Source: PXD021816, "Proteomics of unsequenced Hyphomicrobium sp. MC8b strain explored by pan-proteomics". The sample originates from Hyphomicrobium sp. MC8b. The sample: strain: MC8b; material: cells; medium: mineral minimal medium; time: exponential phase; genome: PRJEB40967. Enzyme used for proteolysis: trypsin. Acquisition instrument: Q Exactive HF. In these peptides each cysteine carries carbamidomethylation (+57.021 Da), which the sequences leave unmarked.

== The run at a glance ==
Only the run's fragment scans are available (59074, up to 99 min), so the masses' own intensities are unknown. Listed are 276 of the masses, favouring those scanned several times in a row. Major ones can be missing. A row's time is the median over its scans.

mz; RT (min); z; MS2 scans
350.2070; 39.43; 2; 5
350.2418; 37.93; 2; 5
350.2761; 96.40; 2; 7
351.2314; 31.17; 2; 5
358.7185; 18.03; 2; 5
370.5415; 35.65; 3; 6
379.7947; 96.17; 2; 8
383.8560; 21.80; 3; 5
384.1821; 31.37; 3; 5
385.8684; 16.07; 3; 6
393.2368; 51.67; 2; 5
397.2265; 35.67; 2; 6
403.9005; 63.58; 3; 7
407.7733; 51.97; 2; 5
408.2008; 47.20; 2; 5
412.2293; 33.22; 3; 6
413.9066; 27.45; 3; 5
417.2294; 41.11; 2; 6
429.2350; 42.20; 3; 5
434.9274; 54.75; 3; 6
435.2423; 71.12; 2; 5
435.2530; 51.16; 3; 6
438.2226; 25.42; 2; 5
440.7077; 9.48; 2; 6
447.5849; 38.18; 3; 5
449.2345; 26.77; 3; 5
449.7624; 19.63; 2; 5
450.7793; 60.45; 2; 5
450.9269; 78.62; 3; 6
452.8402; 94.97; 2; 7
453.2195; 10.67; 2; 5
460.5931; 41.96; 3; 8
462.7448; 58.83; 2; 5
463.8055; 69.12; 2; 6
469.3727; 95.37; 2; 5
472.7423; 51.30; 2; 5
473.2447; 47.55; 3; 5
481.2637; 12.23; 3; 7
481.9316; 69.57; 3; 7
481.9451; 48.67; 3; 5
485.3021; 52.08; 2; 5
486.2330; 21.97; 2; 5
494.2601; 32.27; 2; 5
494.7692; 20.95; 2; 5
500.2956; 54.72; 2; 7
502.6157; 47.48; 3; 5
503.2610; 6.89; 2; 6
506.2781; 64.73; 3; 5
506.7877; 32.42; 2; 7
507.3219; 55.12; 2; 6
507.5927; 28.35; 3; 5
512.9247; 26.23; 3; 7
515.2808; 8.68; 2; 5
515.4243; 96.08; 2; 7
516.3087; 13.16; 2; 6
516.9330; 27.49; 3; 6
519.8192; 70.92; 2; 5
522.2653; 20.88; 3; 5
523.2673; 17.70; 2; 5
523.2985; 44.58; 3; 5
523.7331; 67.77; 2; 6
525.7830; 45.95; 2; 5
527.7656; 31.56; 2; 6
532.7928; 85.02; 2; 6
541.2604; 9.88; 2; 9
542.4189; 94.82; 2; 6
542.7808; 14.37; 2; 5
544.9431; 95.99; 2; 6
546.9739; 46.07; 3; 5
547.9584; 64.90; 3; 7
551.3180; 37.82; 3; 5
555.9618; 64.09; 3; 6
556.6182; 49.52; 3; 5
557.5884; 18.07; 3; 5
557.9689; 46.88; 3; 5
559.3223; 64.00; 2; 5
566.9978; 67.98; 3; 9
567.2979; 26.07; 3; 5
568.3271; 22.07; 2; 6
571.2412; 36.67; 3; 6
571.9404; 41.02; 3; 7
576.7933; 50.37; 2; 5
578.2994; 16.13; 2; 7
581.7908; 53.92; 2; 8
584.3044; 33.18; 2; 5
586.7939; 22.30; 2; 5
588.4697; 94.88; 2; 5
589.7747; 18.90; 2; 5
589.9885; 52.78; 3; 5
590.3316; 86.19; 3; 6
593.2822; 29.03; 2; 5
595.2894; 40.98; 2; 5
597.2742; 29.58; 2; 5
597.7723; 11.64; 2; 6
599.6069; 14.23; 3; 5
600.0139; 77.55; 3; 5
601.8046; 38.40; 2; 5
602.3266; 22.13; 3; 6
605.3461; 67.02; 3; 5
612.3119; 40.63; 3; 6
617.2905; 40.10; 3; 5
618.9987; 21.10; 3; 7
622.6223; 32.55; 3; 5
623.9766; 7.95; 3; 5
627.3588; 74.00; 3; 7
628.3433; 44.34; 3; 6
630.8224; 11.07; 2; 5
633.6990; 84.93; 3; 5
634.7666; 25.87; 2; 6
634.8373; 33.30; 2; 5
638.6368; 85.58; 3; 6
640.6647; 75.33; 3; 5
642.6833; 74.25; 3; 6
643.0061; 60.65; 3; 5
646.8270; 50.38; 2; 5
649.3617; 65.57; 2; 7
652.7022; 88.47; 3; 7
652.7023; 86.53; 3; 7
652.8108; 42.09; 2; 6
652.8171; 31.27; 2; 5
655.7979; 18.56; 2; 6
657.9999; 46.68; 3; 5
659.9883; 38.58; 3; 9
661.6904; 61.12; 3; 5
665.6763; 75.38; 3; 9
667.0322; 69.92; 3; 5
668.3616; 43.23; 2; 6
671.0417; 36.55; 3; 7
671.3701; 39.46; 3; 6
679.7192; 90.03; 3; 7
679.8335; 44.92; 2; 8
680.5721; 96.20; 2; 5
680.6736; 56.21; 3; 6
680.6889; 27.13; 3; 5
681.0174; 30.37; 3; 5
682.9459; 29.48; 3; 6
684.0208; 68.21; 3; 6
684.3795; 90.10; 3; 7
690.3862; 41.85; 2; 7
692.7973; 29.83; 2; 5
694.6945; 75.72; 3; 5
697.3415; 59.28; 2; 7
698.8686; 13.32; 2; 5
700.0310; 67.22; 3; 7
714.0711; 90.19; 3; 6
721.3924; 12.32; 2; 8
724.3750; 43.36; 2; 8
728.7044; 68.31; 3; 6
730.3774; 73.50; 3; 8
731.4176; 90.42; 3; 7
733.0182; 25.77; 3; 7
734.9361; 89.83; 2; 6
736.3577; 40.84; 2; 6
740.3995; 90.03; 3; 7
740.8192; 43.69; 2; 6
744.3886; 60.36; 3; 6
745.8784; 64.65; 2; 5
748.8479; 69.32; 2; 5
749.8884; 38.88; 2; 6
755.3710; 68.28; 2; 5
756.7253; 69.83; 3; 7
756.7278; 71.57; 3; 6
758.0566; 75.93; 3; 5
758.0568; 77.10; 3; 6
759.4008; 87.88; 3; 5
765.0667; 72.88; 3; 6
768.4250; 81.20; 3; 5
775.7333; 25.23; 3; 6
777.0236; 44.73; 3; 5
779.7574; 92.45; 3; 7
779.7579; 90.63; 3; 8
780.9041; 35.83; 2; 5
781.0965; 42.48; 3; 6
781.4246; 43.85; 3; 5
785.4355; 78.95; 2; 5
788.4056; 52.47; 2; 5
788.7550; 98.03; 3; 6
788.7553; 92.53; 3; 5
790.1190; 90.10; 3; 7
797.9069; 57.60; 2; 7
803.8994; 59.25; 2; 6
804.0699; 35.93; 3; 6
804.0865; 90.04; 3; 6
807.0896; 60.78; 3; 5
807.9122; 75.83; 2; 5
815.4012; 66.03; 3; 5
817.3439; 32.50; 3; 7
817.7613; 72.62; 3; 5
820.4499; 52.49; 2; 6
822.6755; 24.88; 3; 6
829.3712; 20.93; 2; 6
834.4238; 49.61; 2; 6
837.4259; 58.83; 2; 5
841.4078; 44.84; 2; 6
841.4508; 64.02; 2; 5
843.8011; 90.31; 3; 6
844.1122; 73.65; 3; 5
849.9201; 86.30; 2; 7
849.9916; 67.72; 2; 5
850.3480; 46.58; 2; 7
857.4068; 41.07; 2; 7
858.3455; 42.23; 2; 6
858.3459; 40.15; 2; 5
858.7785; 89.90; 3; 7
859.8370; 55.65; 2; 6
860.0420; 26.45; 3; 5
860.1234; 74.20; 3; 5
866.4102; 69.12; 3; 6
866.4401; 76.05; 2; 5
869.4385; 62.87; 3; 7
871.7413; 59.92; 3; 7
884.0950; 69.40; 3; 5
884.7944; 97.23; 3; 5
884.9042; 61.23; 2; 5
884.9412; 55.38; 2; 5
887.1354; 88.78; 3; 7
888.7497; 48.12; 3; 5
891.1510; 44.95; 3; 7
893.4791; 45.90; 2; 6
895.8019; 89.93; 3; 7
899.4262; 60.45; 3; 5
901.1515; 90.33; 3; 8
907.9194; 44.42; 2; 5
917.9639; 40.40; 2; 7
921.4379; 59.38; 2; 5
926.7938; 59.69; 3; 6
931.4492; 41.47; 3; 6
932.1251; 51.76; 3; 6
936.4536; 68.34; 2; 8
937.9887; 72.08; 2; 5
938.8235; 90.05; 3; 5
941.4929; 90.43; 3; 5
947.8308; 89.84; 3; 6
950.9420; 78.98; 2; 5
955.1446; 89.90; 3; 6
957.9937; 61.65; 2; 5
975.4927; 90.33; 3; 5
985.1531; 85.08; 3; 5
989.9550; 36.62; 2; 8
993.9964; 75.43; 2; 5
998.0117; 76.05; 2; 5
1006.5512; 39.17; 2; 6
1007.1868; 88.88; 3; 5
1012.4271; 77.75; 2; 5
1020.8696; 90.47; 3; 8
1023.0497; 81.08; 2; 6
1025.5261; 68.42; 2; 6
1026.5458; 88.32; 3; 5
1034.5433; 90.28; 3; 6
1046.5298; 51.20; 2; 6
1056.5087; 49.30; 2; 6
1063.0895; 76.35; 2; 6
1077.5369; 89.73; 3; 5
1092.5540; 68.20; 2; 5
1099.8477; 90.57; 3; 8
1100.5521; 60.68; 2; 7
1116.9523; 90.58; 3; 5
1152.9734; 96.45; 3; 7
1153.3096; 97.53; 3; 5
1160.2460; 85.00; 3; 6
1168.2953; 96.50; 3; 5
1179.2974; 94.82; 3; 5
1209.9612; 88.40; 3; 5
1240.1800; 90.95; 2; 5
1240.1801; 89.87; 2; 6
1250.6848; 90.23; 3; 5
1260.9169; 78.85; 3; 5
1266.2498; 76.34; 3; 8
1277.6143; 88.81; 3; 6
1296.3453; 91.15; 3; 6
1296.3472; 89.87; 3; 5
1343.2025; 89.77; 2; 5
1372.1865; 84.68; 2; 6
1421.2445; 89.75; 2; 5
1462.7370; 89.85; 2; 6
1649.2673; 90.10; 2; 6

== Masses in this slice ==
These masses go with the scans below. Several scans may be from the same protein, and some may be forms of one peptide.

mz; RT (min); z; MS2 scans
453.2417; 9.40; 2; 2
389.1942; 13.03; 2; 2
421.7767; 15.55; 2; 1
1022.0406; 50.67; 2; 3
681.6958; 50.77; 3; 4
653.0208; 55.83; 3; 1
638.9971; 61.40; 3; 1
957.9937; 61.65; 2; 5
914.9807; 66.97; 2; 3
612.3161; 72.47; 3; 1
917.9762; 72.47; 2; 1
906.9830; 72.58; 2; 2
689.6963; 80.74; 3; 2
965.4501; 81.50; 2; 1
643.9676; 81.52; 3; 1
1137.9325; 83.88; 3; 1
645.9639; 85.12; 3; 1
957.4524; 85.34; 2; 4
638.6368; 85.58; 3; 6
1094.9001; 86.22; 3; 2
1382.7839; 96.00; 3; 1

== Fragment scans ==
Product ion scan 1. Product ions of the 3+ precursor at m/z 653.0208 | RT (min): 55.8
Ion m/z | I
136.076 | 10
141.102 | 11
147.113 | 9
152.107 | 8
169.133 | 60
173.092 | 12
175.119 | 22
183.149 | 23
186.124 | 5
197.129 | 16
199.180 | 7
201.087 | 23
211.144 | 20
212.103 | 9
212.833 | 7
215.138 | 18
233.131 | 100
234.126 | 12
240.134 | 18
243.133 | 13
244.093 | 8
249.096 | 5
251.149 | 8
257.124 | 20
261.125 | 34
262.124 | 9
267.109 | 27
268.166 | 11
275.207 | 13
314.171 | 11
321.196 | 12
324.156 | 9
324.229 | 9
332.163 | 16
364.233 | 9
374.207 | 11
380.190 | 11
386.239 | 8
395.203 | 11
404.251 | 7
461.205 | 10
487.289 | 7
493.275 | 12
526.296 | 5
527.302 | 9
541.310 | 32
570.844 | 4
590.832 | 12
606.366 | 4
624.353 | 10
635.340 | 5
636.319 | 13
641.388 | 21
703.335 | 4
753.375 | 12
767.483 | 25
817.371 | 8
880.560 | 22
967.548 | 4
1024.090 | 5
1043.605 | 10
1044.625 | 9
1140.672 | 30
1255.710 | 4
Marked peaks:
- y1, 147.113
- y2, 275.207
- y3, 404.251
- y4, 541.310
- y6, 767.483
- y7, 880.560
- y8, 1043.605
- y9, 1140.672
- y9^2+, 570.844
- b2, 261.125
- b3, 332.163
- b4, 461.205
- b6, 703.335
- b7, 817.371
- y3-H2O, 386.239
- b2-CH4SO, 197.129
- b3-CH4SO, 268.166
- b7-CH4SO, 753.375
- a2, 233.131
- int. IAE, 314.171
- int. LIH, 364.233
- int. PYI, 374.207
- int. IHE, 380.190
- int. HEK, 395.203
- int. PYIL, 487.289
- int. LIHE, 493.275
- immonium Y, 136.076
Top hit: M(+15.99)IAELENPYILIHEKK [0.99]
Protein: Chaperonin GroEL (groEL, A0A1I7MYD5, Hyphomicrobium facile)

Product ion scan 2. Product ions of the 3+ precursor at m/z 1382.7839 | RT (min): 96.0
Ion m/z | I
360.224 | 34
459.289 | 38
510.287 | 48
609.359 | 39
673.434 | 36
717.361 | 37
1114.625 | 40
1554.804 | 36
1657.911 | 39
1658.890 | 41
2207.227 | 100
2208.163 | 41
Marked peaks:
- y3, 360.224
- y4, 459.289
- y6, 673.434
- y11, 1114.625
- y21, 2207.227
- b7, 717.361
- int. PVLEA, 510.287
- int. PVLEAV, 609.359
Top hit: LSGLQAM(+15.99)LPVLEAVVQSGKPLLIIAEDVEGEALATLVVNK as its M+2 isotope [0.60]
Protein: Chaperonin GroEL (groEL, A0A1I7MYD5, Hyphomicrobium facile), if the peptide is right

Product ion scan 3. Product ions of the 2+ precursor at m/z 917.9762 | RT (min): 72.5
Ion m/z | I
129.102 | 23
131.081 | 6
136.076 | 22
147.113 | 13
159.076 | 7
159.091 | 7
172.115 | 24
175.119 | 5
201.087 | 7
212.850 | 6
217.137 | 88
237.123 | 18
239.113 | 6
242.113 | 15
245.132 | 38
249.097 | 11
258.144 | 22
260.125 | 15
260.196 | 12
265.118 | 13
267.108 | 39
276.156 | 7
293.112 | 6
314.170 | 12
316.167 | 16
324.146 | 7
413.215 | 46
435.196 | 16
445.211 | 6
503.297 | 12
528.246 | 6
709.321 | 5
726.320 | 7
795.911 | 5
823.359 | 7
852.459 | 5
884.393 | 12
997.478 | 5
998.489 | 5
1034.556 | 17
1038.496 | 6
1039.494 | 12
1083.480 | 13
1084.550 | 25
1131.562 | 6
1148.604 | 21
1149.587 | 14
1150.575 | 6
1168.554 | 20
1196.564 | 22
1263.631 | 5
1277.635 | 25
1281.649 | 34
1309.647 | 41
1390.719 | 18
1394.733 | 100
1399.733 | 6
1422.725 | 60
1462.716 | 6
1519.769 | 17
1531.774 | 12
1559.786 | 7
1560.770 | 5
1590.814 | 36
Marked peaks:
- y1, 147.113
- y2, 276.156
- y3, 413.215
- y12, 1519.769
- y13, 1590.814
- y13^2+, 795.911
- y14^2+, 852.459
- b2, 245.132
- b3, 316.167
- b4, 445.211
- b6, 709.321
- b7, 823.359
- b9, 1083.480
- b10, 1196.564
- b11, 1309.647
- b12, 1422.725
- b13, 1559.786
- y1-H2O, 129.102
- y2-H2O, 258.144
- a2, 217.137
- a11, 1281.649
- a12, 1394.733
- int. AE, 201.087
- int. LE(+21.98)-CO, 237.123
- int. HE-CO, 239.113
- int. HE-H2O, 249.097
- int. LE(+21.98), 265.118
- int. HE, 267.108
- int. IAE, 314.170
- immonium Y, 136.076
Top hit: MIAELENPYILIHEK + a sodium ion in place of a proton (+21.982 Da) (site open) [0.90]
Protein: Chaperonin GroEL (groEL, A0A1I7MYD5, Hyphomicrobium facile)

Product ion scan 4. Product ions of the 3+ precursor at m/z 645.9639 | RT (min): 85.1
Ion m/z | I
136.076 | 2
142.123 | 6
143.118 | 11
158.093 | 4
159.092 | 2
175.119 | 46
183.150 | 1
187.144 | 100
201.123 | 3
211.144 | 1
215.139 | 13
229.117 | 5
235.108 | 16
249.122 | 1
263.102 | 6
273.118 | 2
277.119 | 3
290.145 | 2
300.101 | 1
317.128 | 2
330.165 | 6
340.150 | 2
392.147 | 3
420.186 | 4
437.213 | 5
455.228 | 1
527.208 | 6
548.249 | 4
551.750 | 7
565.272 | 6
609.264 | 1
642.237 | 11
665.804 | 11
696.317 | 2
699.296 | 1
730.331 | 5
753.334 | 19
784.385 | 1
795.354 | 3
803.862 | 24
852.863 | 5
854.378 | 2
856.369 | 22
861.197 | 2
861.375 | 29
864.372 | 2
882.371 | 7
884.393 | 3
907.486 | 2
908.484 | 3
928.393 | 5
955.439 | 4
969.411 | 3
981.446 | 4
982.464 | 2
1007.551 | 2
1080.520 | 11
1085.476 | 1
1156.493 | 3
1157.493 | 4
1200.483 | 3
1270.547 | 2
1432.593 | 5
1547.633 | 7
Marked peaks:
- y1, 175.119
- y2, 290.145
- y3, 437.213
- y4, 565.272
- y5, 696.317
- y6, 753.334
- y7, 882.371
- y8, 981.446
- y9, 1080.520
- y10^2+, 609.264
- y11^2+, 665.804
- y12^2+, 730.331
- y13^2+, 803.862
- y14^2+, 861.375
- b2, 215.139
- b3, 330.165
- b7, 856.369
- b8, 955.439
- y1-NH3, 158.093
- y2-NH3, 273.118
- y3-NH3, 420.186
- y4-NH3, 548.249
- y5-NH3^2+, 340.150
- y7-H2O, 864.372
- y13-NH3^2+, 795.354
- y14-NH3^2+, 852.863
- a2, 187.144
- int. LD-CO, 201.123
- int. LD, 229.117
- int. DF-CO, 235.108
- int. FE-CO, 249.122
- int. DF, 263.102
- int. FE, 277.119
- int. GMQ, 317.128
- int. DFE, 392.147
- int. FELD(+21.98), 527.208
Top hit: TLDFELDVVEGMQFDR and a sodium ion in place of a proton (+21.982 Da), position not fixed by the fragments [0.90]
Protein: Chaperonin GroEL (groEL, A0A1I7MYD5, Hyphomicrobium facile)

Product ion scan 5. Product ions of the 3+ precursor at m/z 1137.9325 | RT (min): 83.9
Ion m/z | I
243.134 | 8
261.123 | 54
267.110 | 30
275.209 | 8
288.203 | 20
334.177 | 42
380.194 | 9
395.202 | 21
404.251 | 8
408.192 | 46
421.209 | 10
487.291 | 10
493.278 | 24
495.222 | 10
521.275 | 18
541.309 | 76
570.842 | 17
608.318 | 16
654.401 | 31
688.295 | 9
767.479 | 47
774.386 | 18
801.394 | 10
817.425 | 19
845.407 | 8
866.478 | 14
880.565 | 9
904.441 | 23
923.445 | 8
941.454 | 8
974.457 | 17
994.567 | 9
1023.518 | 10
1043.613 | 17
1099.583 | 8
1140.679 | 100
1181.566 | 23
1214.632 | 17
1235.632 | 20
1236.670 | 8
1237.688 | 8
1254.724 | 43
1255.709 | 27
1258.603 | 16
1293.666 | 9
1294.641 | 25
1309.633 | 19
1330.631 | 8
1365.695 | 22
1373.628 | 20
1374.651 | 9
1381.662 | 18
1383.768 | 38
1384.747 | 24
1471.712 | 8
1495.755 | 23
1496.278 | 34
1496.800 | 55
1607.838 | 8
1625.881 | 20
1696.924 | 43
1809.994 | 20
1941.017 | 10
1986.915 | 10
Marked peaks:
- y2, 275.209
- y3, 404.251
- y4, 541.309
- y5, 654.401
- y6, 767.479
- y7, 880.565
- y8, 1043.613
- y9, 1140.679
- y9^2+, 570.842
- y10, 1254.724
- y11, 1383.768
- y13, 1625.881
- y14, 1696.924
- y15, 1809.994
- b3, 334.177
- b4, 421.209
- b14^2+, 801.394
- y10-NH3, 1237.688
- b26-NH3^2+, 1495.755
- int. EL, 243.134
- int. PY, 261.123
- int. HE, 267.110
- int. IHE, 380.194
- int. HEK, 395.202
- int. PYF, 408.192
- int. PYIL, 487.291
- int. LIHE, 493.278
- int. SPYF, 495.222
- int. PYFI, 521.275
Top hit: GYLSPYFITNADKMIAELENPYILIHEKK as its M+1 isotope [0.80] / GYLSPYFITN(+0.98)ADKMIAELENPYILIHEKK [0.15]
A deamidated peptide is hard to tell from a heavier isotope of the unmodified one.
Protein: Chaperonin GroEL (groEL, A0A1I7MYD5, Hyphomicrobium facile)

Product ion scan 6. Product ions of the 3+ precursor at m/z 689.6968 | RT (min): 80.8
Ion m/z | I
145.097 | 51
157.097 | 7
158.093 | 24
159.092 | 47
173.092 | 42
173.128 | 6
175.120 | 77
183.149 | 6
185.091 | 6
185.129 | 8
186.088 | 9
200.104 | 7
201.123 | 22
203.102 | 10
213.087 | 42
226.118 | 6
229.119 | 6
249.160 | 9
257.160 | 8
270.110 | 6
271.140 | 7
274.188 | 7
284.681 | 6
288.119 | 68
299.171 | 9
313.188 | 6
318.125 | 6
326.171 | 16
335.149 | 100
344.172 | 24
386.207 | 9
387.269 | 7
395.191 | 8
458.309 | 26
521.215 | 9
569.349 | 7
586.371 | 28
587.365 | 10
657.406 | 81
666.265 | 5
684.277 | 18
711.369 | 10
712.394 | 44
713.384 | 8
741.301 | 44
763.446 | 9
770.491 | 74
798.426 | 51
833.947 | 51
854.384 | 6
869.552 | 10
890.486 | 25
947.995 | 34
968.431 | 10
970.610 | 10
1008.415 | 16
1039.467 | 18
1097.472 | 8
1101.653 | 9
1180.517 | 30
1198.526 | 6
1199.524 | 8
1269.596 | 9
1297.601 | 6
Marked peaks:
- y1, 175.120
- y2, 274.188
- y3, 387.269
- y4, 458.309
- y5, 586.371
- y6, 657.406
- y7, 770.491
- y8, 869.552
- y9, 970.610
- y16^2+, 798.426
- y17^2+, 833.947
- y18^2+, 890.486
- y19^2+, 947.995
- b2, 173.092
- b3, 288.119
- b7, 666.265
- b12, 1097.472
- b13, 1198.526
- b14, 1297.601
- y1-NH3, 158.093
- y2-NH3, 257.160
- y5-NH3, 569.349
- b3-H2O, 270.110
- b11-H2O, 1008.415
- b13-H2O, 1180.517
- a2, 145.097
- a14, 1269.596
- int. TV-CO, 173.128
- int. TT-H2O, 185.091
- int. LA, 185.129
- int. AQ, 200.104
- int. TV, 201.123
- int. TT, 203.102
- int. DL, 229.119
- int. AQA, 271.140
- int. LAQ, 313.188
- b13 isotope, 1199.524
Top hit: TADLAGDGTTTATVLAQAIVR, carrying a sodium ion in place of a proton (+21.982 Da) at an undetermined site [0.90]
Protein: Chaperonin GroEL (groEL, A0A1I7MYD5, Hyphomicrobium facile)

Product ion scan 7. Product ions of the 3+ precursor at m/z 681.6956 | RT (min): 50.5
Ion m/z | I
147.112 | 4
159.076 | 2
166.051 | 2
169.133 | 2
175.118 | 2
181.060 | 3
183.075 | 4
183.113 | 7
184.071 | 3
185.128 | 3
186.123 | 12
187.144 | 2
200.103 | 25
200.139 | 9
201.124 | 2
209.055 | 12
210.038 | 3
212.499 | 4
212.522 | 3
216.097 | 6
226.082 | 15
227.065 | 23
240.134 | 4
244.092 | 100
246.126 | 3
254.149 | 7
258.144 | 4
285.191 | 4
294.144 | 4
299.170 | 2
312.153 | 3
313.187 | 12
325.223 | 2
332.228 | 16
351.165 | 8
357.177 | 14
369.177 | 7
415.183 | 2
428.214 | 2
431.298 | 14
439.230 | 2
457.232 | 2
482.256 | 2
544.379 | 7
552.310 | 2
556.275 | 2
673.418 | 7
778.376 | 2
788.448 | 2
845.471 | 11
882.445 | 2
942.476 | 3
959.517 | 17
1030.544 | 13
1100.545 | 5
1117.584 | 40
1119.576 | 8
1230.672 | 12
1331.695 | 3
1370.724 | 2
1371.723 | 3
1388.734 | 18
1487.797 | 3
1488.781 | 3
Marked peaks:
- y1, 147.112
- y3, 332.228
- y4, 431.298
- y6, 673.418
- y7, 788.448
- y8, 845.471
- y9, 959.517
- y10, 1030.544
- y11, 1117.584
- y12, 1230.672
- y14, 1388.734
- y15, 1487.797
- b2, 244.092
- b3, 357.177
- b4, 428.214
- b5, 556.275
- y9-NH3, 942.476
- y11-NH3, 1100.545
- y14-H2O, 1370.724
- y14-NH3, 1371.723
- b2-H2O, 226.082
- b2-NH3, 227.065
- a2, 216.097
- int. GT, 159.076
- int. IS-H2O, 183.113
- int. IA, 185.128
- int. GK, 186.123
- int. AQ, 200.103
- int. IS, 201.124
- int. VGT-H2O, 240.134
- int. VGT, 258.144
- int. VGK, 285.191
- int. AQV, 299.170
- int. QIA, 313.187
- int. GDE(+14.02)V, 415.183
- int. DE(+14.02)VV, 457.232
Top hit: DQIAQVGTISANGDE(+14.02)VVGKK [0.50]
Protein: Chaperonin GroEL (groEL, A0A1I7MYD5, Hyphomicrobium facile), if the peptide is right

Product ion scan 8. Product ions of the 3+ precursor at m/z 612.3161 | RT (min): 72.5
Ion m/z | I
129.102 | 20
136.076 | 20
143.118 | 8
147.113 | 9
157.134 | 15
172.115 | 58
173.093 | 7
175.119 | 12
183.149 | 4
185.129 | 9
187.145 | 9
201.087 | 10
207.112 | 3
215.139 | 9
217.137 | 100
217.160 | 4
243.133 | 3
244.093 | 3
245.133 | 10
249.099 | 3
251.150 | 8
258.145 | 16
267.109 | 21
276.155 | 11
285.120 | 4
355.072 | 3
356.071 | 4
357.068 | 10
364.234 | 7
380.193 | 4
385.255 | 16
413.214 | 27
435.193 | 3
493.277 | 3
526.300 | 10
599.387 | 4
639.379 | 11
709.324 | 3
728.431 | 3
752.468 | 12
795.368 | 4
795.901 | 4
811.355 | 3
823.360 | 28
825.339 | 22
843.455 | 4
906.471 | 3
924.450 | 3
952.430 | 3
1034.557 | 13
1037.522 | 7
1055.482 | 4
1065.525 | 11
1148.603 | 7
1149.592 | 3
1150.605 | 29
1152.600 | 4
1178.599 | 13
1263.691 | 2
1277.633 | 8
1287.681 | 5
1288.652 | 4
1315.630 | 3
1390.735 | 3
Same neutral mass as scan 3, in a different charge state and at about the same time. Shared peaks include scan 3's b2, b6, b7, y1, y2, y3 and y13^2+.
Marked peaks:
- y1, 147.113
- y2, 276.155
- y3, 413.214
- y3^2+, 207.112
- y4, 526.300
- y5, 639.379
- y6, 752.468
- y10, 1277.633
- y11, 1390.735
- y13^2+, 795.901
- b2, 245.133
- b6, 709.324
- b7, 823.360
- y1-H2O, 129.102
- y2-H2O, 258.145
- y14-H2O^2+, 843.455
- a2, 217.137
- a7, 795.368
- int. IA-CO, 157.134
- int. AE-CO, 173.093
- int. IA, 185.129
- int. AE, 201.087
- int. EL-CO, 215.139
- int. EL, 243.133
- int. HE-H2O, 249.099
- int. IH, 251.150
- int. HE, 267.109
- int. LIH, 364.234
- int. IHE, 380.193
- int. LIHE, 493.277
- immonium Y, 136.076
Top hit: MIAELENPYILIHEK + a sodium ion in place of a proton (+21.982 Da) (site open) [0.90]
Protein: Chaperonin GroEL (groEL, A0A1I7MYD5, Hyphomicrobium facile)

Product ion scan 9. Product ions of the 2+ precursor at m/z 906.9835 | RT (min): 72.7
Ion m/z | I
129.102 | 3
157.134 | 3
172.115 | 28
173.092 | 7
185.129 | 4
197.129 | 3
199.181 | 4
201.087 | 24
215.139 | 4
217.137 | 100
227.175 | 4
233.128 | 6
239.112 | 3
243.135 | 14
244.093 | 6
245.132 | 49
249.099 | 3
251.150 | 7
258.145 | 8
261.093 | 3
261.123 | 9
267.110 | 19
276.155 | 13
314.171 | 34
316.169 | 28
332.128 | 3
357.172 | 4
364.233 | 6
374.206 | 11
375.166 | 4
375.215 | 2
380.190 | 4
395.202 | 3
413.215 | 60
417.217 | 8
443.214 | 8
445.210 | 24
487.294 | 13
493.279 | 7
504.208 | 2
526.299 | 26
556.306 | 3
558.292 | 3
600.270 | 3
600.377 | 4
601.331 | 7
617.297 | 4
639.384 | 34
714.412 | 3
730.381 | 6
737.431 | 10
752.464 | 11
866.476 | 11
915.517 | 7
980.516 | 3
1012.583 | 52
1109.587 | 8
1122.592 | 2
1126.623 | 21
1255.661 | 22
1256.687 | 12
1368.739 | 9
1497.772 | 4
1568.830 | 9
Against scan 8, this peptide measures about 21.97 Da lighter. Shared peaks include scan 8's b2, y2, y3, y4, y5 and y6. Moved by the same mass: scan 8's y10 to 1255.661, y11 to 1368.739.
Marked peaks:
- y2, 276.155
- y3, 413.215
- y4, 526.299
- y5, 639.384
- y6, 752.464
- y7, 915.517
- y8, 1012.583
- y9, 1126.623
- y10, 1255.661
- y11, 1368.739
- y12, 1497.772
- y13, 1568.830
- b2, 245.132
- b3, 316.169
- b4, 445.210
- b5, 558.292
- y1-H2O, 129.102
- y2-H2O, 258.145
- y3-H2O, 395.202
- y9-NH3, 1109.587
- a2, 217.137
- a4, 417.217
- int. IA-CO, 157.134
- int. AE-CO, 173.092
- int. IA, 185.129
- int. IL-CO, 199.181
- int. AE, 201.087
- int. EL-CO, 215.139
- int. IL, 227.175
- int. PY-CO, 233.128
- int. HE-CO, 239.112
- int. EL, 243.135
- int. EN, 244.093
- int. HE-H2O, 249.099
- int. IH, 251.150
- int. PY, 261.123
- int. HE, 267.110
- int. IAE, 314.171
- int. LIH, 364.233
- int. PYI, 374.206
- int. NPY, 375.166
- int. IHE, 380.190
- int. AELE, 443.214
- int. PYIL, 487.294
- int. LIHE, 493.279
- int. ENPY, 504.208
- int. PYILI, 600.377
- int. PYILIH, 737.431
Top hit: MIAELENPYILIHEK [0.99]
Protein: Chaperonin GroEL (groEL, A0A1I7MYD5, Hyphomicrobium facile)

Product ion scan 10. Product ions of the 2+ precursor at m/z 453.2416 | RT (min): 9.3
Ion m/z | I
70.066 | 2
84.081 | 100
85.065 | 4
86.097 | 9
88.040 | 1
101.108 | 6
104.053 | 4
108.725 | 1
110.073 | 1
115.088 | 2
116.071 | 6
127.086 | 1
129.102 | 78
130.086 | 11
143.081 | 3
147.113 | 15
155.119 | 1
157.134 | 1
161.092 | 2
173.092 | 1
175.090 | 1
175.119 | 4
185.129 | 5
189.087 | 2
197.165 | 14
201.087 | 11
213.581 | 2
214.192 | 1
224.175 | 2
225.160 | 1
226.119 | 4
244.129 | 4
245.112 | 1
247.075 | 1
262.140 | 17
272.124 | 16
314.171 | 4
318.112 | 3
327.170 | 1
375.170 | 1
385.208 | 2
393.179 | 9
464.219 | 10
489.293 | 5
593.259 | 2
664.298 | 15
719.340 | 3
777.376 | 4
Marked peaks:
- y1, 147.113
- y2, 262.140
- y3, 393.179
- y4, 464.219
- y5, 593.259
- y6, 664.298
- y7, 777.376
- y1-H2O, 129.102
- y1-NH3, 130.086
- y2-H2O, 244.129
- y2-NH3, 245.112
- y3-H2O, 375.170
- b2-H2O, 224.175
- b2-NH3, 225.160
- a1, 101.108
- a2, 214.192
- int. AEA, 272.124
- int. IAE, 314.171
- int. AMD, 318.112
- int. IAEA, 385.208
- immonium K-NH3, 84.081
- immonium L/I, 86.097
- immonium D, 88.040
- immonium M, 104.053
Top hit: KIAEAMDK [0.99]
Protein: Chaperonin GroEL (groEL, A0A1I7MYD5, Hyphomicrobium facile)

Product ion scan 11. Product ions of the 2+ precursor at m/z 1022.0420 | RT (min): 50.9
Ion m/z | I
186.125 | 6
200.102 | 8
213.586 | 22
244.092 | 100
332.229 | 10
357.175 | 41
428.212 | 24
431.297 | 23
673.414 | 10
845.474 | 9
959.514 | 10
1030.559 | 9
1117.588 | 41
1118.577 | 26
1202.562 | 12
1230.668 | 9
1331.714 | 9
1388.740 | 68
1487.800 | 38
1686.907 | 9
Marked peaks:
- y3, 332.229
- y4, 431.297
- y6, 673.414
- y8, 845.474
- y9, 959.514
- y10, 1030.559
- y11, 1117.588
- y12, 1230.668
- y13, 1331.714
- y14, 1388.740
- y15, 1487.800
- y17, 1686.907
- b2, 244.092
- b3, 357.175
- b4, 428.212
- int. GK, 186.125
- int. AQ, 200.102
Top hit: DQIAQVGTISANGDE(+14.02)VVGKK [0.60] / DQIAQVGTISANGD(+14.02)EVVGKK [0.25]
Same sequence; the site is what is uncertain.
Protein: Chaperonin GroEL (groEL, A0A1I7MYD5, Hyphomicrobium facile)

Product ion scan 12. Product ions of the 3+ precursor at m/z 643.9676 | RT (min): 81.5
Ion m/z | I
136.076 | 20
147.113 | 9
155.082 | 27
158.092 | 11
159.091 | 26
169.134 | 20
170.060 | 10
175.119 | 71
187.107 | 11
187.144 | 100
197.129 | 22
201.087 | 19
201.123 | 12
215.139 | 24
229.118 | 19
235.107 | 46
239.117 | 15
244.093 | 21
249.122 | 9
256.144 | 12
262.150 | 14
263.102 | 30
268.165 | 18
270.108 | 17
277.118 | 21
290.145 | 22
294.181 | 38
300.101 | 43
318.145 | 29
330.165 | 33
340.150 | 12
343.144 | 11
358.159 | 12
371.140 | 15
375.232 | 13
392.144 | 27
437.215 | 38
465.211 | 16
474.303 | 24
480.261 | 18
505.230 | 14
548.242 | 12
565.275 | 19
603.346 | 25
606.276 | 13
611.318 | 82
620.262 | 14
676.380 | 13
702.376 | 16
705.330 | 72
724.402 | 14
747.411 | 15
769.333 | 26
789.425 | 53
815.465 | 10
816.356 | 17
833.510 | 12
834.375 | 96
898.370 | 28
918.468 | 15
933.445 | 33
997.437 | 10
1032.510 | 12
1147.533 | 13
Against scan 4, the neutral mass is about 5.99 Da lighter. Shared peaks include scan 4's b2, b3, y1, y2, y3 and y4.
Marked peaks:
- y1, 175.119
- y2, 290.145
- y3, 437.215
- y4, 565.275
- y6, 769.333
- y7, 898.370
- y8, 997.437
- b2, 215.139
- b3, 330.165
- b5, 606.276
- b7, 834.375
- b8, 933.445
- b9, 1032.510
- y1-NH3, 158.092
- y4-NH3, 548.242
- y6-CH4SO, 705.330
- y10-CH4SO, 1147.533
- b2-H2O, 197.129
- a2, 187.144
- int. ELD-H2O, 340.150
- int. ELD, 358.159
- int. DFE, 392.144
- int. LDFE, 505.230
Top hit: TLDFELDVVEGM(+15.99)QFDR [0.99]
Protein: Chaperonin GroEL (groEL, A0A1I7MYD5, Hyphomicrobium facile)

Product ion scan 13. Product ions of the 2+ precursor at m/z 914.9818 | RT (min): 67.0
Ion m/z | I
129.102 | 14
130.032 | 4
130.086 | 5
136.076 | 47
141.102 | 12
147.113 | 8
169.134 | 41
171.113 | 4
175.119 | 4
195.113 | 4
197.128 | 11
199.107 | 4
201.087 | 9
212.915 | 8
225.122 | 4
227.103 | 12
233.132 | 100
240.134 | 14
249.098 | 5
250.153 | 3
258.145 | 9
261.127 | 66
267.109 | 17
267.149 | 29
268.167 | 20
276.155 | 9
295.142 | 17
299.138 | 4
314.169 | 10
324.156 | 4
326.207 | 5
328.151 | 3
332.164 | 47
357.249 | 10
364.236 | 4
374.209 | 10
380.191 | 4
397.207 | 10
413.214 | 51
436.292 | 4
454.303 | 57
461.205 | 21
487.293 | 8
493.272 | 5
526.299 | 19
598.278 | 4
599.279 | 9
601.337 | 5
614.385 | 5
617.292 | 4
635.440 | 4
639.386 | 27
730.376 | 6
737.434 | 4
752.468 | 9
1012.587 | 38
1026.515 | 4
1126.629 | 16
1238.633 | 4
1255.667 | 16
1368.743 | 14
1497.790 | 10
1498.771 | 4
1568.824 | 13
Compared with scan 9, this peptide measures about 16.00 Da heavier. Recurring here: scan 9's y5, y6, y8, y9, y10, y11, y12 and y13. Shifted by that mass: that scan's b2 to 261.127, b3 to 332.164, b4 to 461.205.
Marked peaks:
- y1, 147.113
- y2, 276.155
- y3, 413.214
- y4, 526.299
- y5, 639.386
- y6, 752.468
- y8, 1012.587
- y9, 1126.629
- y10, 1255.667
- y11, 1368.743
- y12, 1497.790
- y13, 1568.824
- b2, 261.127
- b3, 332.164
- b4, 461.205
- y1-H2O, 129.102
- y1-NH3, 130.086
- y2-H2O, 258.145
- y10-NH3, 1238.633
- b2-CH4SO, 197.128
- b3-CH4SO, 268.167
- b4-CH4SO, 397.207
- a2, 233.132
- int. AE, 201.087
- int. HE-H2O, 249.098
- int. HE, 267.109
- int. IAE, 314.169
- int. LIH, 364.236
- int. PYI, 374.209
- int. IHE, 380.191
- int. PYIL, 487.293
- int. PYILIH, 737.434
- immonium Y, 136.076
Top hit: M(+15.99)IAELENPYILIHEK [0.99]
Protein: Chaperonin GroEL (groEL, A0A1I7MYD5, Hyphomicrobium facile)

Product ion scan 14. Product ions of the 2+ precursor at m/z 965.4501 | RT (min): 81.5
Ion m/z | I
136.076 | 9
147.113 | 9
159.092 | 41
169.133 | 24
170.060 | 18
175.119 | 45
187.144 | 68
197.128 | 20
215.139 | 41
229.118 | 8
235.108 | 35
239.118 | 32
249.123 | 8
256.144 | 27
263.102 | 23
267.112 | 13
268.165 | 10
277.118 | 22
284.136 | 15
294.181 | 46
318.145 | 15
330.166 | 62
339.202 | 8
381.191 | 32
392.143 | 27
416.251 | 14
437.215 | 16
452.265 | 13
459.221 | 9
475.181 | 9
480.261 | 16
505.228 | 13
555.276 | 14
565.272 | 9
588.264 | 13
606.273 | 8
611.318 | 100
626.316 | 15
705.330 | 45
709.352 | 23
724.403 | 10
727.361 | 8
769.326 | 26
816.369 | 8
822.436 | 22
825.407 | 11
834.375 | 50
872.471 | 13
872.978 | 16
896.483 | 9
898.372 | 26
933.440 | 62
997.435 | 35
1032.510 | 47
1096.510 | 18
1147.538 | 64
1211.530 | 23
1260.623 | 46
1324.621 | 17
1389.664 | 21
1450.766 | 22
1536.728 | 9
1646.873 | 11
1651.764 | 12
The same neutral mass as scan 12, at another charge and at about the same time. The peaks in common include scan 12's b8, b9, y1, y3, y4, y6, y7 and y8.
Marked peaks:
- y1, 175.119
- y3, 437.215
- y4, 565.272
- y6, 769.326
- y7, 898.372
- y8, 997.435
- y9, 1096.510
- y10, 1211.530
- y11, 1324.621
- b2, 215.139
- b3, 330.166
- b5, 606.273
- b7, 834.375
- b8, 933.440
- b9, 1032.510
- y6-CH4SO, 705.330
- y10-CH4SO, 1147.538
- y11-CH4SO, 1260.623
- y12-CH4SO, 1389.664
- y13-CH4SO, 1536.728
- y14-CH4SO, 1651.764
- b2-H2O, 197.128
- b4-H2O, 459.221
- b5-H2O, 588.264
- b7-H2O, 816.369
- a2, 187.144
- int. DFE, 392.143
- int. LDFE, 505.228
Top hit: TLDFELDVVEGM(+15.99)QFDR [0.99]
Protein: Chaperonin GroEL (groEL, A0A1I7MYD5, Hyphomicrobium facile)

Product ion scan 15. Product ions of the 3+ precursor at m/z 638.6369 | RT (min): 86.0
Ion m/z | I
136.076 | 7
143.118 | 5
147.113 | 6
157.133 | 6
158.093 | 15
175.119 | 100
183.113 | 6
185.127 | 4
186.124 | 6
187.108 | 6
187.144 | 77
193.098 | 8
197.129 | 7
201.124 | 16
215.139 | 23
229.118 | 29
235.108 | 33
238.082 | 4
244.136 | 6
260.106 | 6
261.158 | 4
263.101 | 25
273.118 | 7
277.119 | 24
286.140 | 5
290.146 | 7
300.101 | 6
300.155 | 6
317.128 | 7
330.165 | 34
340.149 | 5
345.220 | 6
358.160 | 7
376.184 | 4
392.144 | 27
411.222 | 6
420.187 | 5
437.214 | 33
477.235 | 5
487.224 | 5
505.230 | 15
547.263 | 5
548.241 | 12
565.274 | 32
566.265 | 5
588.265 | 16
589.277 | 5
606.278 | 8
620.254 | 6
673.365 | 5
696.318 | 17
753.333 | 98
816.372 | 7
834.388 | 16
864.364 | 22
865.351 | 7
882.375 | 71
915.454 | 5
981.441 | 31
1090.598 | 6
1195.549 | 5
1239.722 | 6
Relative to scan 12, the neutral mass is about 15.99 Da lighter. Shared peaks include that scan's b2, b3, b5, b7, y1, y2, y3 and y4. Shifted by that mass: scan 12's y6 to 753.333, y7 to 882.375, y8 to 981.441.
Marked peaks:
- y1, 175.119
- y2, 290.146
- y3, 437.214
- y4, 565.274
- y5, 696.318
- y6, 753.333
- y7, 882.375
- y8, 981.441
- y10, 1195.549
- b2, 215.139
- b3, 330.165
- b4, 477.235
- b5, 606.278
- b7, 834.388
- y1-NH3, 158.093
- y2-NH3, 273.118
- y3-NH3, 420.187
- y4-H2O, 547.263
- y4-NH3, 548.241
- y5-NH3^2+, 340.149
- y7-H2O, 864.364
- y7-NH3, 865.351
- b2-H2O, 197.129
- b5-H2O, 588.265
- b7-H2O, 816.372
- b8-H2O, 915.454
- a2, 187.144
- int. LD-CO, 201.124
- int. LD, 229.118
- int. DF-CO, 235.108
- int. MQ, 260.106
- int. DF, 263.101
- int. FE, 277.119
- int. VEG, 286.140
- int. GMQ, 317.128
- int. ELD, 358.160
- int. LDF, 376.184
- int. DFE, 392.144
- int. LDFE, 505.230
Top hit: TLDFELDVVEGMQFDR [0.99]
Protein: Chaperonin GroEL (groEL, A0A1I7MYD5, Hyphomicrobium facile)

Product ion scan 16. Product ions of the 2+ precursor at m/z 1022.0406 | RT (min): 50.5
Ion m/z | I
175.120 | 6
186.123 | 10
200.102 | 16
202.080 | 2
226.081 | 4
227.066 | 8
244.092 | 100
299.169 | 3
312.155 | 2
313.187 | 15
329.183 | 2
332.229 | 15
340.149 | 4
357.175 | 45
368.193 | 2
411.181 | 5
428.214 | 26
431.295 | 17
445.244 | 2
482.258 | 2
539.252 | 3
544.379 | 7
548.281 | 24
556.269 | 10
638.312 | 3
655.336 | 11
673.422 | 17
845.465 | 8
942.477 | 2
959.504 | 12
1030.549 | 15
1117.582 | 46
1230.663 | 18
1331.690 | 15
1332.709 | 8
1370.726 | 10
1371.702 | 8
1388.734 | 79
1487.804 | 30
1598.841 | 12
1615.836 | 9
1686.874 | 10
Marked peaks:
- y3, 332.229
- y4, 431.295
- y6, 673.422
- y8, 845.465
- y9, 959.504
- y10, 1030.549
- y11, 1117.582
- y12, 1230.663
- y13, 1331.690
- y14, 1388.734
- y15, 1487.804
- y16, 1615.836
- y17, 1686.874
- b2, 244.092
- b3, 357.175
- b4, 428.214
- b5, 556.269
- b6, 655.336
- y9-NH3, 942.477
- y14-H2O, 1370.726
- y14-NH3, 1371.702
- y16-NH3, 1598.841
- b2-H2O, 226.081
- b2-NH3, 227.066
- b3-NH3, 340.149
- b4-NH3, 411.181
- b5-NH3, 539.252
- b6-NH3, 638.312
- a3, 329.183
- int. GK, 186.123
- int. AQ, 200.102
- int. AQV, 299.169
- int. QIA, 313.187
Top hit: DQIAQVGTISANGDE(+14.02)VVGKK [0.55]
Protein: Chaperonin GroEL (groEL, A0A1I7MYD5, Hyphomicrobium facile), if the peptide is right

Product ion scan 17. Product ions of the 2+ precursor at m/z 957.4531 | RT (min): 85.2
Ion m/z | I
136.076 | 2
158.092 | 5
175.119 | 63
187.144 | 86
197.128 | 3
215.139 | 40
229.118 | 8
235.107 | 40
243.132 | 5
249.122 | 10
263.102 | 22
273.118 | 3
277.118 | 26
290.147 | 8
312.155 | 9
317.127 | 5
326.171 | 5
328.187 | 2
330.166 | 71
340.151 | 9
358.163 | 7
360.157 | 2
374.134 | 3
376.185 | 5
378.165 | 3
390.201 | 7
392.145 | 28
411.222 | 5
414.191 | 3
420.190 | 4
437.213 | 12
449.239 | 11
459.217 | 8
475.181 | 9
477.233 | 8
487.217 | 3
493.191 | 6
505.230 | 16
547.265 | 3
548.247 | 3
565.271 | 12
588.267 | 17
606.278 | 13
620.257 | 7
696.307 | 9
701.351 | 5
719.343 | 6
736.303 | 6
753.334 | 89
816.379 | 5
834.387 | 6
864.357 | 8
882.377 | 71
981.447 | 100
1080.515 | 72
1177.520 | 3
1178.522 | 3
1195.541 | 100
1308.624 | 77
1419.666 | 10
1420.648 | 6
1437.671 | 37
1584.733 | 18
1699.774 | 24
The same neutral mass as scan 15, in a different charge state. The peaks in common include that scan's y2, y3, y4, y5, y6, y7, y8 and y10.
Marked peaks:
- y1, 175.119
- y2, 290.147
- y3, 437.213
- y4, 565.271
- y5, 696.307
- y6, 753.334
- y7, 882.377
- y8, 981.447
- y9, 1080.515
- y10, 1195.541
- y11, 1308.624
- y12, 1437.671
- y12^2+, 719.343
- y13, 1584.733
- y14, 1699.774
- b2, 215.139
- b3, 330.166
- b4, 477.233
- b5, 606.278
- b7, 834.387
- y1-NH3, 158.092
- y2-NH3, 273.118
- y3-NH3, 420.190
- y4-H2O, 547.265
- y4-NH3, 548.247
- y6-NH3, 736.303
- y10-H2O, 1177.520
- y10-NH3, 1178.522
- y12-H2O, 1419.666
- y12-NH3, 1420.648
- b2-H2O, 197.128
- b3-H2O, 312.155
- b5-H2O, 588.267
- b6-H2O, 701.351
- b7-H2O, 816.379
- a2, 187.144
- a4, 449.239
- int. LD, 229.118
- int. DF-CO, 235.107
- int. EL, 243.132
- int. FE-CO, 249.122
- int. DF, 263.102
- int. FE, 277.118
- int. GMQ, 317.127
- int. LDV, 328.187
- int. ELD-H2O, 340.151
- int. ELD, 358.163
- int. DFE-H2O, 374.134
- int. LDF, 376.185
- int. FEL, 390.201
- int. DFE, 392.145
- int. LDFE, 505.230
Top hit: TLDFELDVVEGMQFDR [0.99]
Protein: Chaperonin GroEL (groEL, A0A1I7MYD5, Hyphomicrobium facile)

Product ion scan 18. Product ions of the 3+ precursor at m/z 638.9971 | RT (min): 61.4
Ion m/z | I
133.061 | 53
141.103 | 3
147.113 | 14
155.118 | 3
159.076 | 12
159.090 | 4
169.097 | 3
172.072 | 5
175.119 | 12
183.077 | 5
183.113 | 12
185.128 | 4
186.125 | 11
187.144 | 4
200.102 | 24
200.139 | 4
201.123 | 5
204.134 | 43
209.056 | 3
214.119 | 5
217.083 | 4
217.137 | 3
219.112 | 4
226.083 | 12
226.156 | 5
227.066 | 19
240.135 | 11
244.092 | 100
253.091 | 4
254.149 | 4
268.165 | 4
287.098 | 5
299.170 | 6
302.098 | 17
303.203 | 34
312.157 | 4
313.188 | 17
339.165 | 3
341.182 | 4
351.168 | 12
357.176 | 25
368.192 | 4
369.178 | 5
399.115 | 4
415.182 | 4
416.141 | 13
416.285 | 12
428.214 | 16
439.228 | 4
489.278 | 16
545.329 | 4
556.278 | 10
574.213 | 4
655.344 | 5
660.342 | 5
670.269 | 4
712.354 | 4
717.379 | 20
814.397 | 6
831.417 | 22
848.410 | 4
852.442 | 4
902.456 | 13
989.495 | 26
Marked peaks:
- y1, 147.113
- y2, 204.134
- y3, 303.203
- y5, 545.329
- y7, 717.379
- y8, 831.417
- y9, 902.456
- y10, 989.495
- b2, 244.092
- b3, 357.176
- b4, 428.214
- b5, 556.278
- b6, 655.344
- b7, 712.354
- y2-H2O, 186.125
- y8-NH3, 814.397
- b2-H2O, 226.083
- b2-NH3, 227.066
- b3-H2O, 339.165
- int. GT, 159.076
- int. NG, 172.072
- int. IS-H2O, 183.113
- int. IA, 185.128
- int. AQ, 200.102
- int. IS, 201.123
- int. NGD, 287.098
- int. AQV, 299.170
- int. QIA, 313.188
- int. GDE(+14.02)V, 415.182
Top hit: DQIAQVGTISANGDE(+14.02)VVGK [0.65]
Protein: Chaperonin GroEL (groEL, A0A1I7MYD5, Hyphomicrobium facile), if the peptide is right

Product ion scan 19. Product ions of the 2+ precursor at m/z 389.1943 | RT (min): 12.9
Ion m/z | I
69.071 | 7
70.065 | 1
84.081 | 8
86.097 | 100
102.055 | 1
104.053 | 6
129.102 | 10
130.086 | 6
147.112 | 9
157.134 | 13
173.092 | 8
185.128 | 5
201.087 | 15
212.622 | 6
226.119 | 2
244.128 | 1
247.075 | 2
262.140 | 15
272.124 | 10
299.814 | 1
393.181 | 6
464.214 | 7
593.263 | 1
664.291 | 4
Compared with scan 10, the neutral mass is about 128.09 Da lighter. Recurring here: scan 10's y1, y2, y3, y4, y5 and y6.
Marked peaks:
- y1, 147.112
- y2, 262.140
- y3, 393.181
- y4, 464.214
- y5, 593.263
- y6, 664.291
- b2, 185.128
- y1-H2O, 129.102
- y1-NH3, 130.086
- y2-H2O, 244.128
- a2, 157.134
- int. AE-CO, 173.092
- int. AE, 201.087
- int. MD, 247.075
- int. AEA, 272.124
- immonium K-NH3, 84.081
- immonium L/I, 86.097
- immonium E, 102.055
- immonium M, 104.053
Top hit: IAEAMDK [0.99]
Protein: Chaperonin GroEL (groEL, A0A1I7MYD5, Hyphomicrobium facile)

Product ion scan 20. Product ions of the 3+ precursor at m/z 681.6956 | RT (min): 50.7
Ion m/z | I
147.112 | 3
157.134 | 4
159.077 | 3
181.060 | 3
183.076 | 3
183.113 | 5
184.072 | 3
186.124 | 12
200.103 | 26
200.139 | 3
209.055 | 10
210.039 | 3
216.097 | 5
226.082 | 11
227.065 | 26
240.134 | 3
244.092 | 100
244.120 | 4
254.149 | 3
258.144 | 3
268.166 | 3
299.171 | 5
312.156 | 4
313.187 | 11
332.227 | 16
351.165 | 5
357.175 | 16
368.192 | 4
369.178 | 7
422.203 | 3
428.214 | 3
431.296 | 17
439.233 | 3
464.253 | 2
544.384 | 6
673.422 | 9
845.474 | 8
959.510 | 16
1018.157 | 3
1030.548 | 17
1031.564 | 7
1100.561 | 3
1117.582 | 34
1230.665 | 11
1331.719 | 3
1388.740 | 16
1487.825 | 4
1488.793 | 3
Marked peaks:
- y1, 147.112
- y3, 332.227
- y4, 431.296
- y6, 673.422
- y8, 845.474
- y9, 959.510
- y10, 1030.548
- y11, 1117.582
- y12, 1230.665
- y13, 1331.719
- y14, 1388.740
- b2, 244.092
- b3, 357.175
- b4, 428.214
- y11-NH3, 1100.561
- b2-H2O, 226.082
- b2-NH3, 227.065
- a2, 216.097
- int. GT, 159.077
- int. GK, 186.124
- int. AQ, 200.103
- int. VGT-H2O, 240.134
- int. VGT, 258.144
- int. AQV, 299.171
- int. QIA, 313.187
Top hit: DQIAQVGTISANGDE(+14.02)VVGKK [0.65]
Protein: Chaperonin GroEL (groEL, A0A1I7MYD5, Hyphomicrobium facile), if the peptide is right

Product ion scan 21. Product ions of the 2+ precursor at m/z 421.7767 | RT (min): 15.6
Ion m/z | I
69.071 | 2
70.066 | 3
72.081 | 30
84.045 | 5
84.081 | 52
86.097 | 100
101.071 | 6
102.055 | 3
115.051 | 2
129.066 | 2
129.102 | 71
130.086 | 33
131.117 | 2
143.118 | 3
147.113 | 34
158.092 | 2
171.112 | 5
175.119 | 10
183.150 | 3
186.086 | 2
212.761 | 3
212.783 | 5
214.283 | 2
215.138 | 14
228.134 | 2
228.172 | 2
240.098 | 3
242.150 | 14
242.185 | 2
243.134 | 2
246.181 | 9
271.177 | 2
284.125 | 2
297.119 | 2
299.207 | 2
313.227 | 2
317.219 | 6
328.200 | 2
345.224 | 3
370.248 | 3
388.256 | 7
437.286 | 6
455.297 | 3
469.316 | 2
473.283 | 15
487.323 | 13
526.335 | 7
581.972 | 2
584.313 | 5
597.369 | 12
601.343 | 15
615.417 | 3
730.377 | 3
Marked peaks:
- y1, 147.113
- y2, 246.181
- y3, 317.219
- y4, 388.256
- y5, 487.323
- y6, 615.417
- b2, 115.051
- b3, 228.134
- b5, 455.297
- b6, 526.335
- b7, 597.369
- y1-H2O, 129.102
- y1-NH3, 130.086
- y2-H2O, 228.172
- y3-H2O, 299.207
- y4-H2O, 370.248
- b5-H2O, 437.286
- int. GL-CO, 143.118
- int. GL, 171.112
- int. VAA, 242.150
- int. LK, 242.185
- immonium V, 72.081
- immonium K-NH3, 84.081
- immonium L/I, 86.097
Top hit: GGLKVAAVK [0.99]
Protein: Chaperonin GroEL (groEL, A0A1I7MYD5, Hyphomicrobium facile)

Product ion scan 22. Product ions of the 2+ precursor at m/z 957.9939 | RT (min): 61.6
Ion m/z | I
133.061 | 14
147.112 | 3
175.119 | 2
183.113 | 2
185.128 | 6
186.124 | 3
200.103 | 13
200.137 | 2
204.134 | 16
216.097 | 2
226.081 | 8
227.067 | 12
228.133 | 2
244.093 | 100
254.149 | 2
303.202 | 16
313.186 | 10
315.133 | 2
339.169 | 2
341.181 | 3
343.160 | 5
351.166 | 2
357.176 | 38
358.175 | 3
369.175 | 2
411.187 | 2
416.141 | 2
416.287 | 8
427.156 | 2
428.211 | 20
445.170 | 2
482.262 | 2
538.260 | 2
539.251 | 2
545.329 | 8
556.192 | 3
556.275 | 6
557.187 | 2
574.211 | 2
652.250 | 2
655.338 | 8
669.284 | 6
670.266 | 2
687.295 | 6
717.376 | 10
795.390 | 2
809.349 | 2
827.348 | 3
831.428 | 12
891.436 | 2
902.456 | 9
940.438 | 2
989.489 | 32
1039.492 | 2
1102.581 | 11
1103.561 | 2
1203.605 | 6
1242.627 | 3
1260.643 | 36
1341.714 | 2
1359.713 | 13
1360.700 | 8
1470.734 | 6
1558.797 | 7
Marked peaks:
- y1, 147.112
- y2, 204.134
- y3, 303.202
- y5, 545.329
- y7, 717.376
- y8, 831.428
- y9, 902.456
- y10, 989.489
- y11, 1102.581
- y13, 1260.643
- y14, 1359.713
- y16, 1558.797
- b2, 244.093
- b3, 357.176
- b4, 428.211
- b5, 556.275
- b6, 655.338
- y2-H2O, 186.124
- y13-H2O, 1242.627
- y15-NH3, 1470.734
- b2-H2O, 226.081
- b2-NH3, 227.067
- b3-H2O, 339.169
- b4-NH3, 411.187
- b5-H2O, 538.260
- b5-NH3, 539.251
- b8-H2O, 795.390
- a2, 216.097
- int. IA, 185.128
- int. AQ, 200.103
- int. QV-CO, 200.137
- int. QV, 228.133
- int. QIA, 313.186
Top hit: DQIAQVGTISANGDE(+14.02)VVGK [0.50]
Protein: Chaperonin GroEL (groEL, A0A1I7MYD5, Hyphomicrobium facile), if the peptide is right

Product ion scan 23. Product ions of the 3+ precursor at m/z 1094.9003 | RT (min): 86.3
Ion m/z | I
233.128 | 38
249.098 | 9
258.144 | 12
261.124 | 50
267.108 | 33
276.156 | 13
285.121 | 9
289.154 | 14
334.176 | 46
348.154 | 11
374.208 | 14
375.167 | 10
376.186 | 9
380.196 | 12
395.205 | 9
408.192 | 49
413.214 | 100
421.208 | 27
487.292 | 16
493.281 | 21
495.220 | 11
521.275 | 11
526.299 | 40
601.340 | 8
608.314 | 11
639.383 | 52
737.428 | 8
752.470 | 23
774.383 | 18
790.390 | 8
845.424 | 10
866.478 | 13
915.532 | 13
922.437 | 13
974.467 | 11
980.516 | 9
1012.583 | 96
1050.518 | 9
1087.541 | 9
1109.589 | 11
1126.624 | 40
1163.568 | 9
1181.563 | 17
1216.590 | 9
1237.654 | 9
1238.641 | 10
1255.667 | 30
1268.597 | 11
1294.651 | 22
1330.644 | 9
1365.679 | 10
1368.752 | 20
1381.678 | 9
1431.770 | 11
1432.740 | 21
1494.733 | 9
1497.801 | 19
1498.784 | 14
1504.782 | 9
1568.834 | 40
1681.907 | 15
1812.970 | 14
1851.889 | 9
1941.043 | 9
Compared with scan 9, the neutral mass is about 1469.73 Da heavier. Shared peaks include that scan's y6, y7, y8, y9, y10, y11, y12 and y13.
Marked peaks:
- y2, 276.156
- y3, 413.214
- y4, 526.299
- y5, 639.383
- y6, 752.470
- y7, 915.532
- y8, 1012.583
- y9, 1126.624
- y10, 1255.667
- y11, 1368.752
- y12, 1497.801
- y13, 1568.834
- y14, 1681.907
- y15, 1812.970
- y16, 1941.043
- b3, 334.176
- b4, 421.208
- y2-H2O, 258.144
- y3-H2O, 395.205
- y9-NH3, 1109.589
- y10-H2O, 1237.654
- y10-NH3, 1238.641
- int. PY-CO, 233.128
- int. HE-H2O, 249.098
- int. PY, 261.124
- int. HE, 267.108
- int. SPY, 348.154
- int. PYI, 374.208
- int. DKM, 375.167
- int. IHE, 380.196
- int. PYF, 408.192
- int. PYIL, 487.292
- int. LIHE, 493.281
- int. SPYF, 495.220
- int. PYFI, 521.275
Top hit: GYLSPYFITNADKMIAELENPYILIHEK [0.99]
Protein: Chaperonin GroEL (groEL, A0A1I7MYD5, Hyphomicrobium facile)

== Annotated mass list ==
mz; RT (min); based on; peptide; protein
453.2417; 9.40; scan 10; KIAEAMDK; groEL
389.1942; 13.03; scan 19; IAEAMDK; groEL
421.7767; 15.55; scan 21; GGLKVAAVK; groEL
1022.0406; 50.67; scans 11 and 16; DQIAQVGTISANGDE(+14.02)VVGKK (site uncertain); groEL
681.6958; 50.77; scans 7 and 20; DQIAQVGTISANGDE(+14.02)VVGKK (uncertain); groEL, if the peptide is right
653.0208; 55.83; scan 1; M(+15.99)IAELENPYILIHEKK; groEL
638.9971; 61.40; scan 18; DQIAQVGTISANGDE(+14.02)VVGK (uncertain); groEL, if the peptide is right
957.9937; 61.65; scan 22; DQIAQVGTISANGDE(+14.02)VVGK (uncertain); groEL, if the peptide is right
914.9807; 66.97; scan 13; M(+15.99)IAELENPYILIHEK; groEL
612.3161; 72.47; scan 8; MIAELENPYILIHEK plus a sodium ion in place of a proton (+21.982 Da), site not determined; groEL
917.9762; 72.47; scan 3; MIAELENPYILIHEK plus a sodium ion in place of a proton (+21.982 Da), site not determined; groEL
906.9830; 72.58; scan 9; MIAELENPYILIHEK; groEL
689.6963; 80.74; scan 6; TADLAGDGTTTATVLAQAIVR with a sodium ion in place of a proton (+21.982 Da); the site is not settled; groEL
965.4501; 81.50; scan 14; TLDFELDVVEGM(+15.99)QFDR; groEL
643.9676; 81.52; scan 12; TLDFELDVVEGM(+15.99)QFDR; groEL
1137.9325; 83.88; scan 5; GYLSPYFITNADKMIAELENPYILIHEKK as its M+1 isotope (uncertain); groEL
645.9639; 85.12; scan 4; TLDFELDVVEGMQFDR with a sodium ion in place of a proton (+21.982 Da) (unlocalised); groEL
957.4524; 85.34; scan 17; TLDFELDVVEGMQFDR; groEL
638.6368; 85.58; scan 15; TLDFELDVVEGMQFDR; groEL
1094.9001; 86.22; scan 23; GYLSPYFITNADKMIAELENPYILIHEK; groEL
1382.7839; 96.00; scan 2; LSGLQAM(+15.99)LPVLEAVVQSGKPLLIIAEDVEGEALATLVVNK as its M+2 isotope (uncertain); groEL, if the peptide is right

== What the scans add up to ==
- Scans 1, 3, 4, 5, 6, 8, 9, 10, 11, 12, 13, 14, 15, 17, 19, 21 and 23: 10 peptides of Chaperonin GroEL (groEL, A0A1I7MYD5, Hyphomicrobium facile). These scans cover residues 81-101, 141-167, 181-225 and 268-276 of its 548 residues. Scans 2, 7, 16, 18, 20 and 22 may belong here too.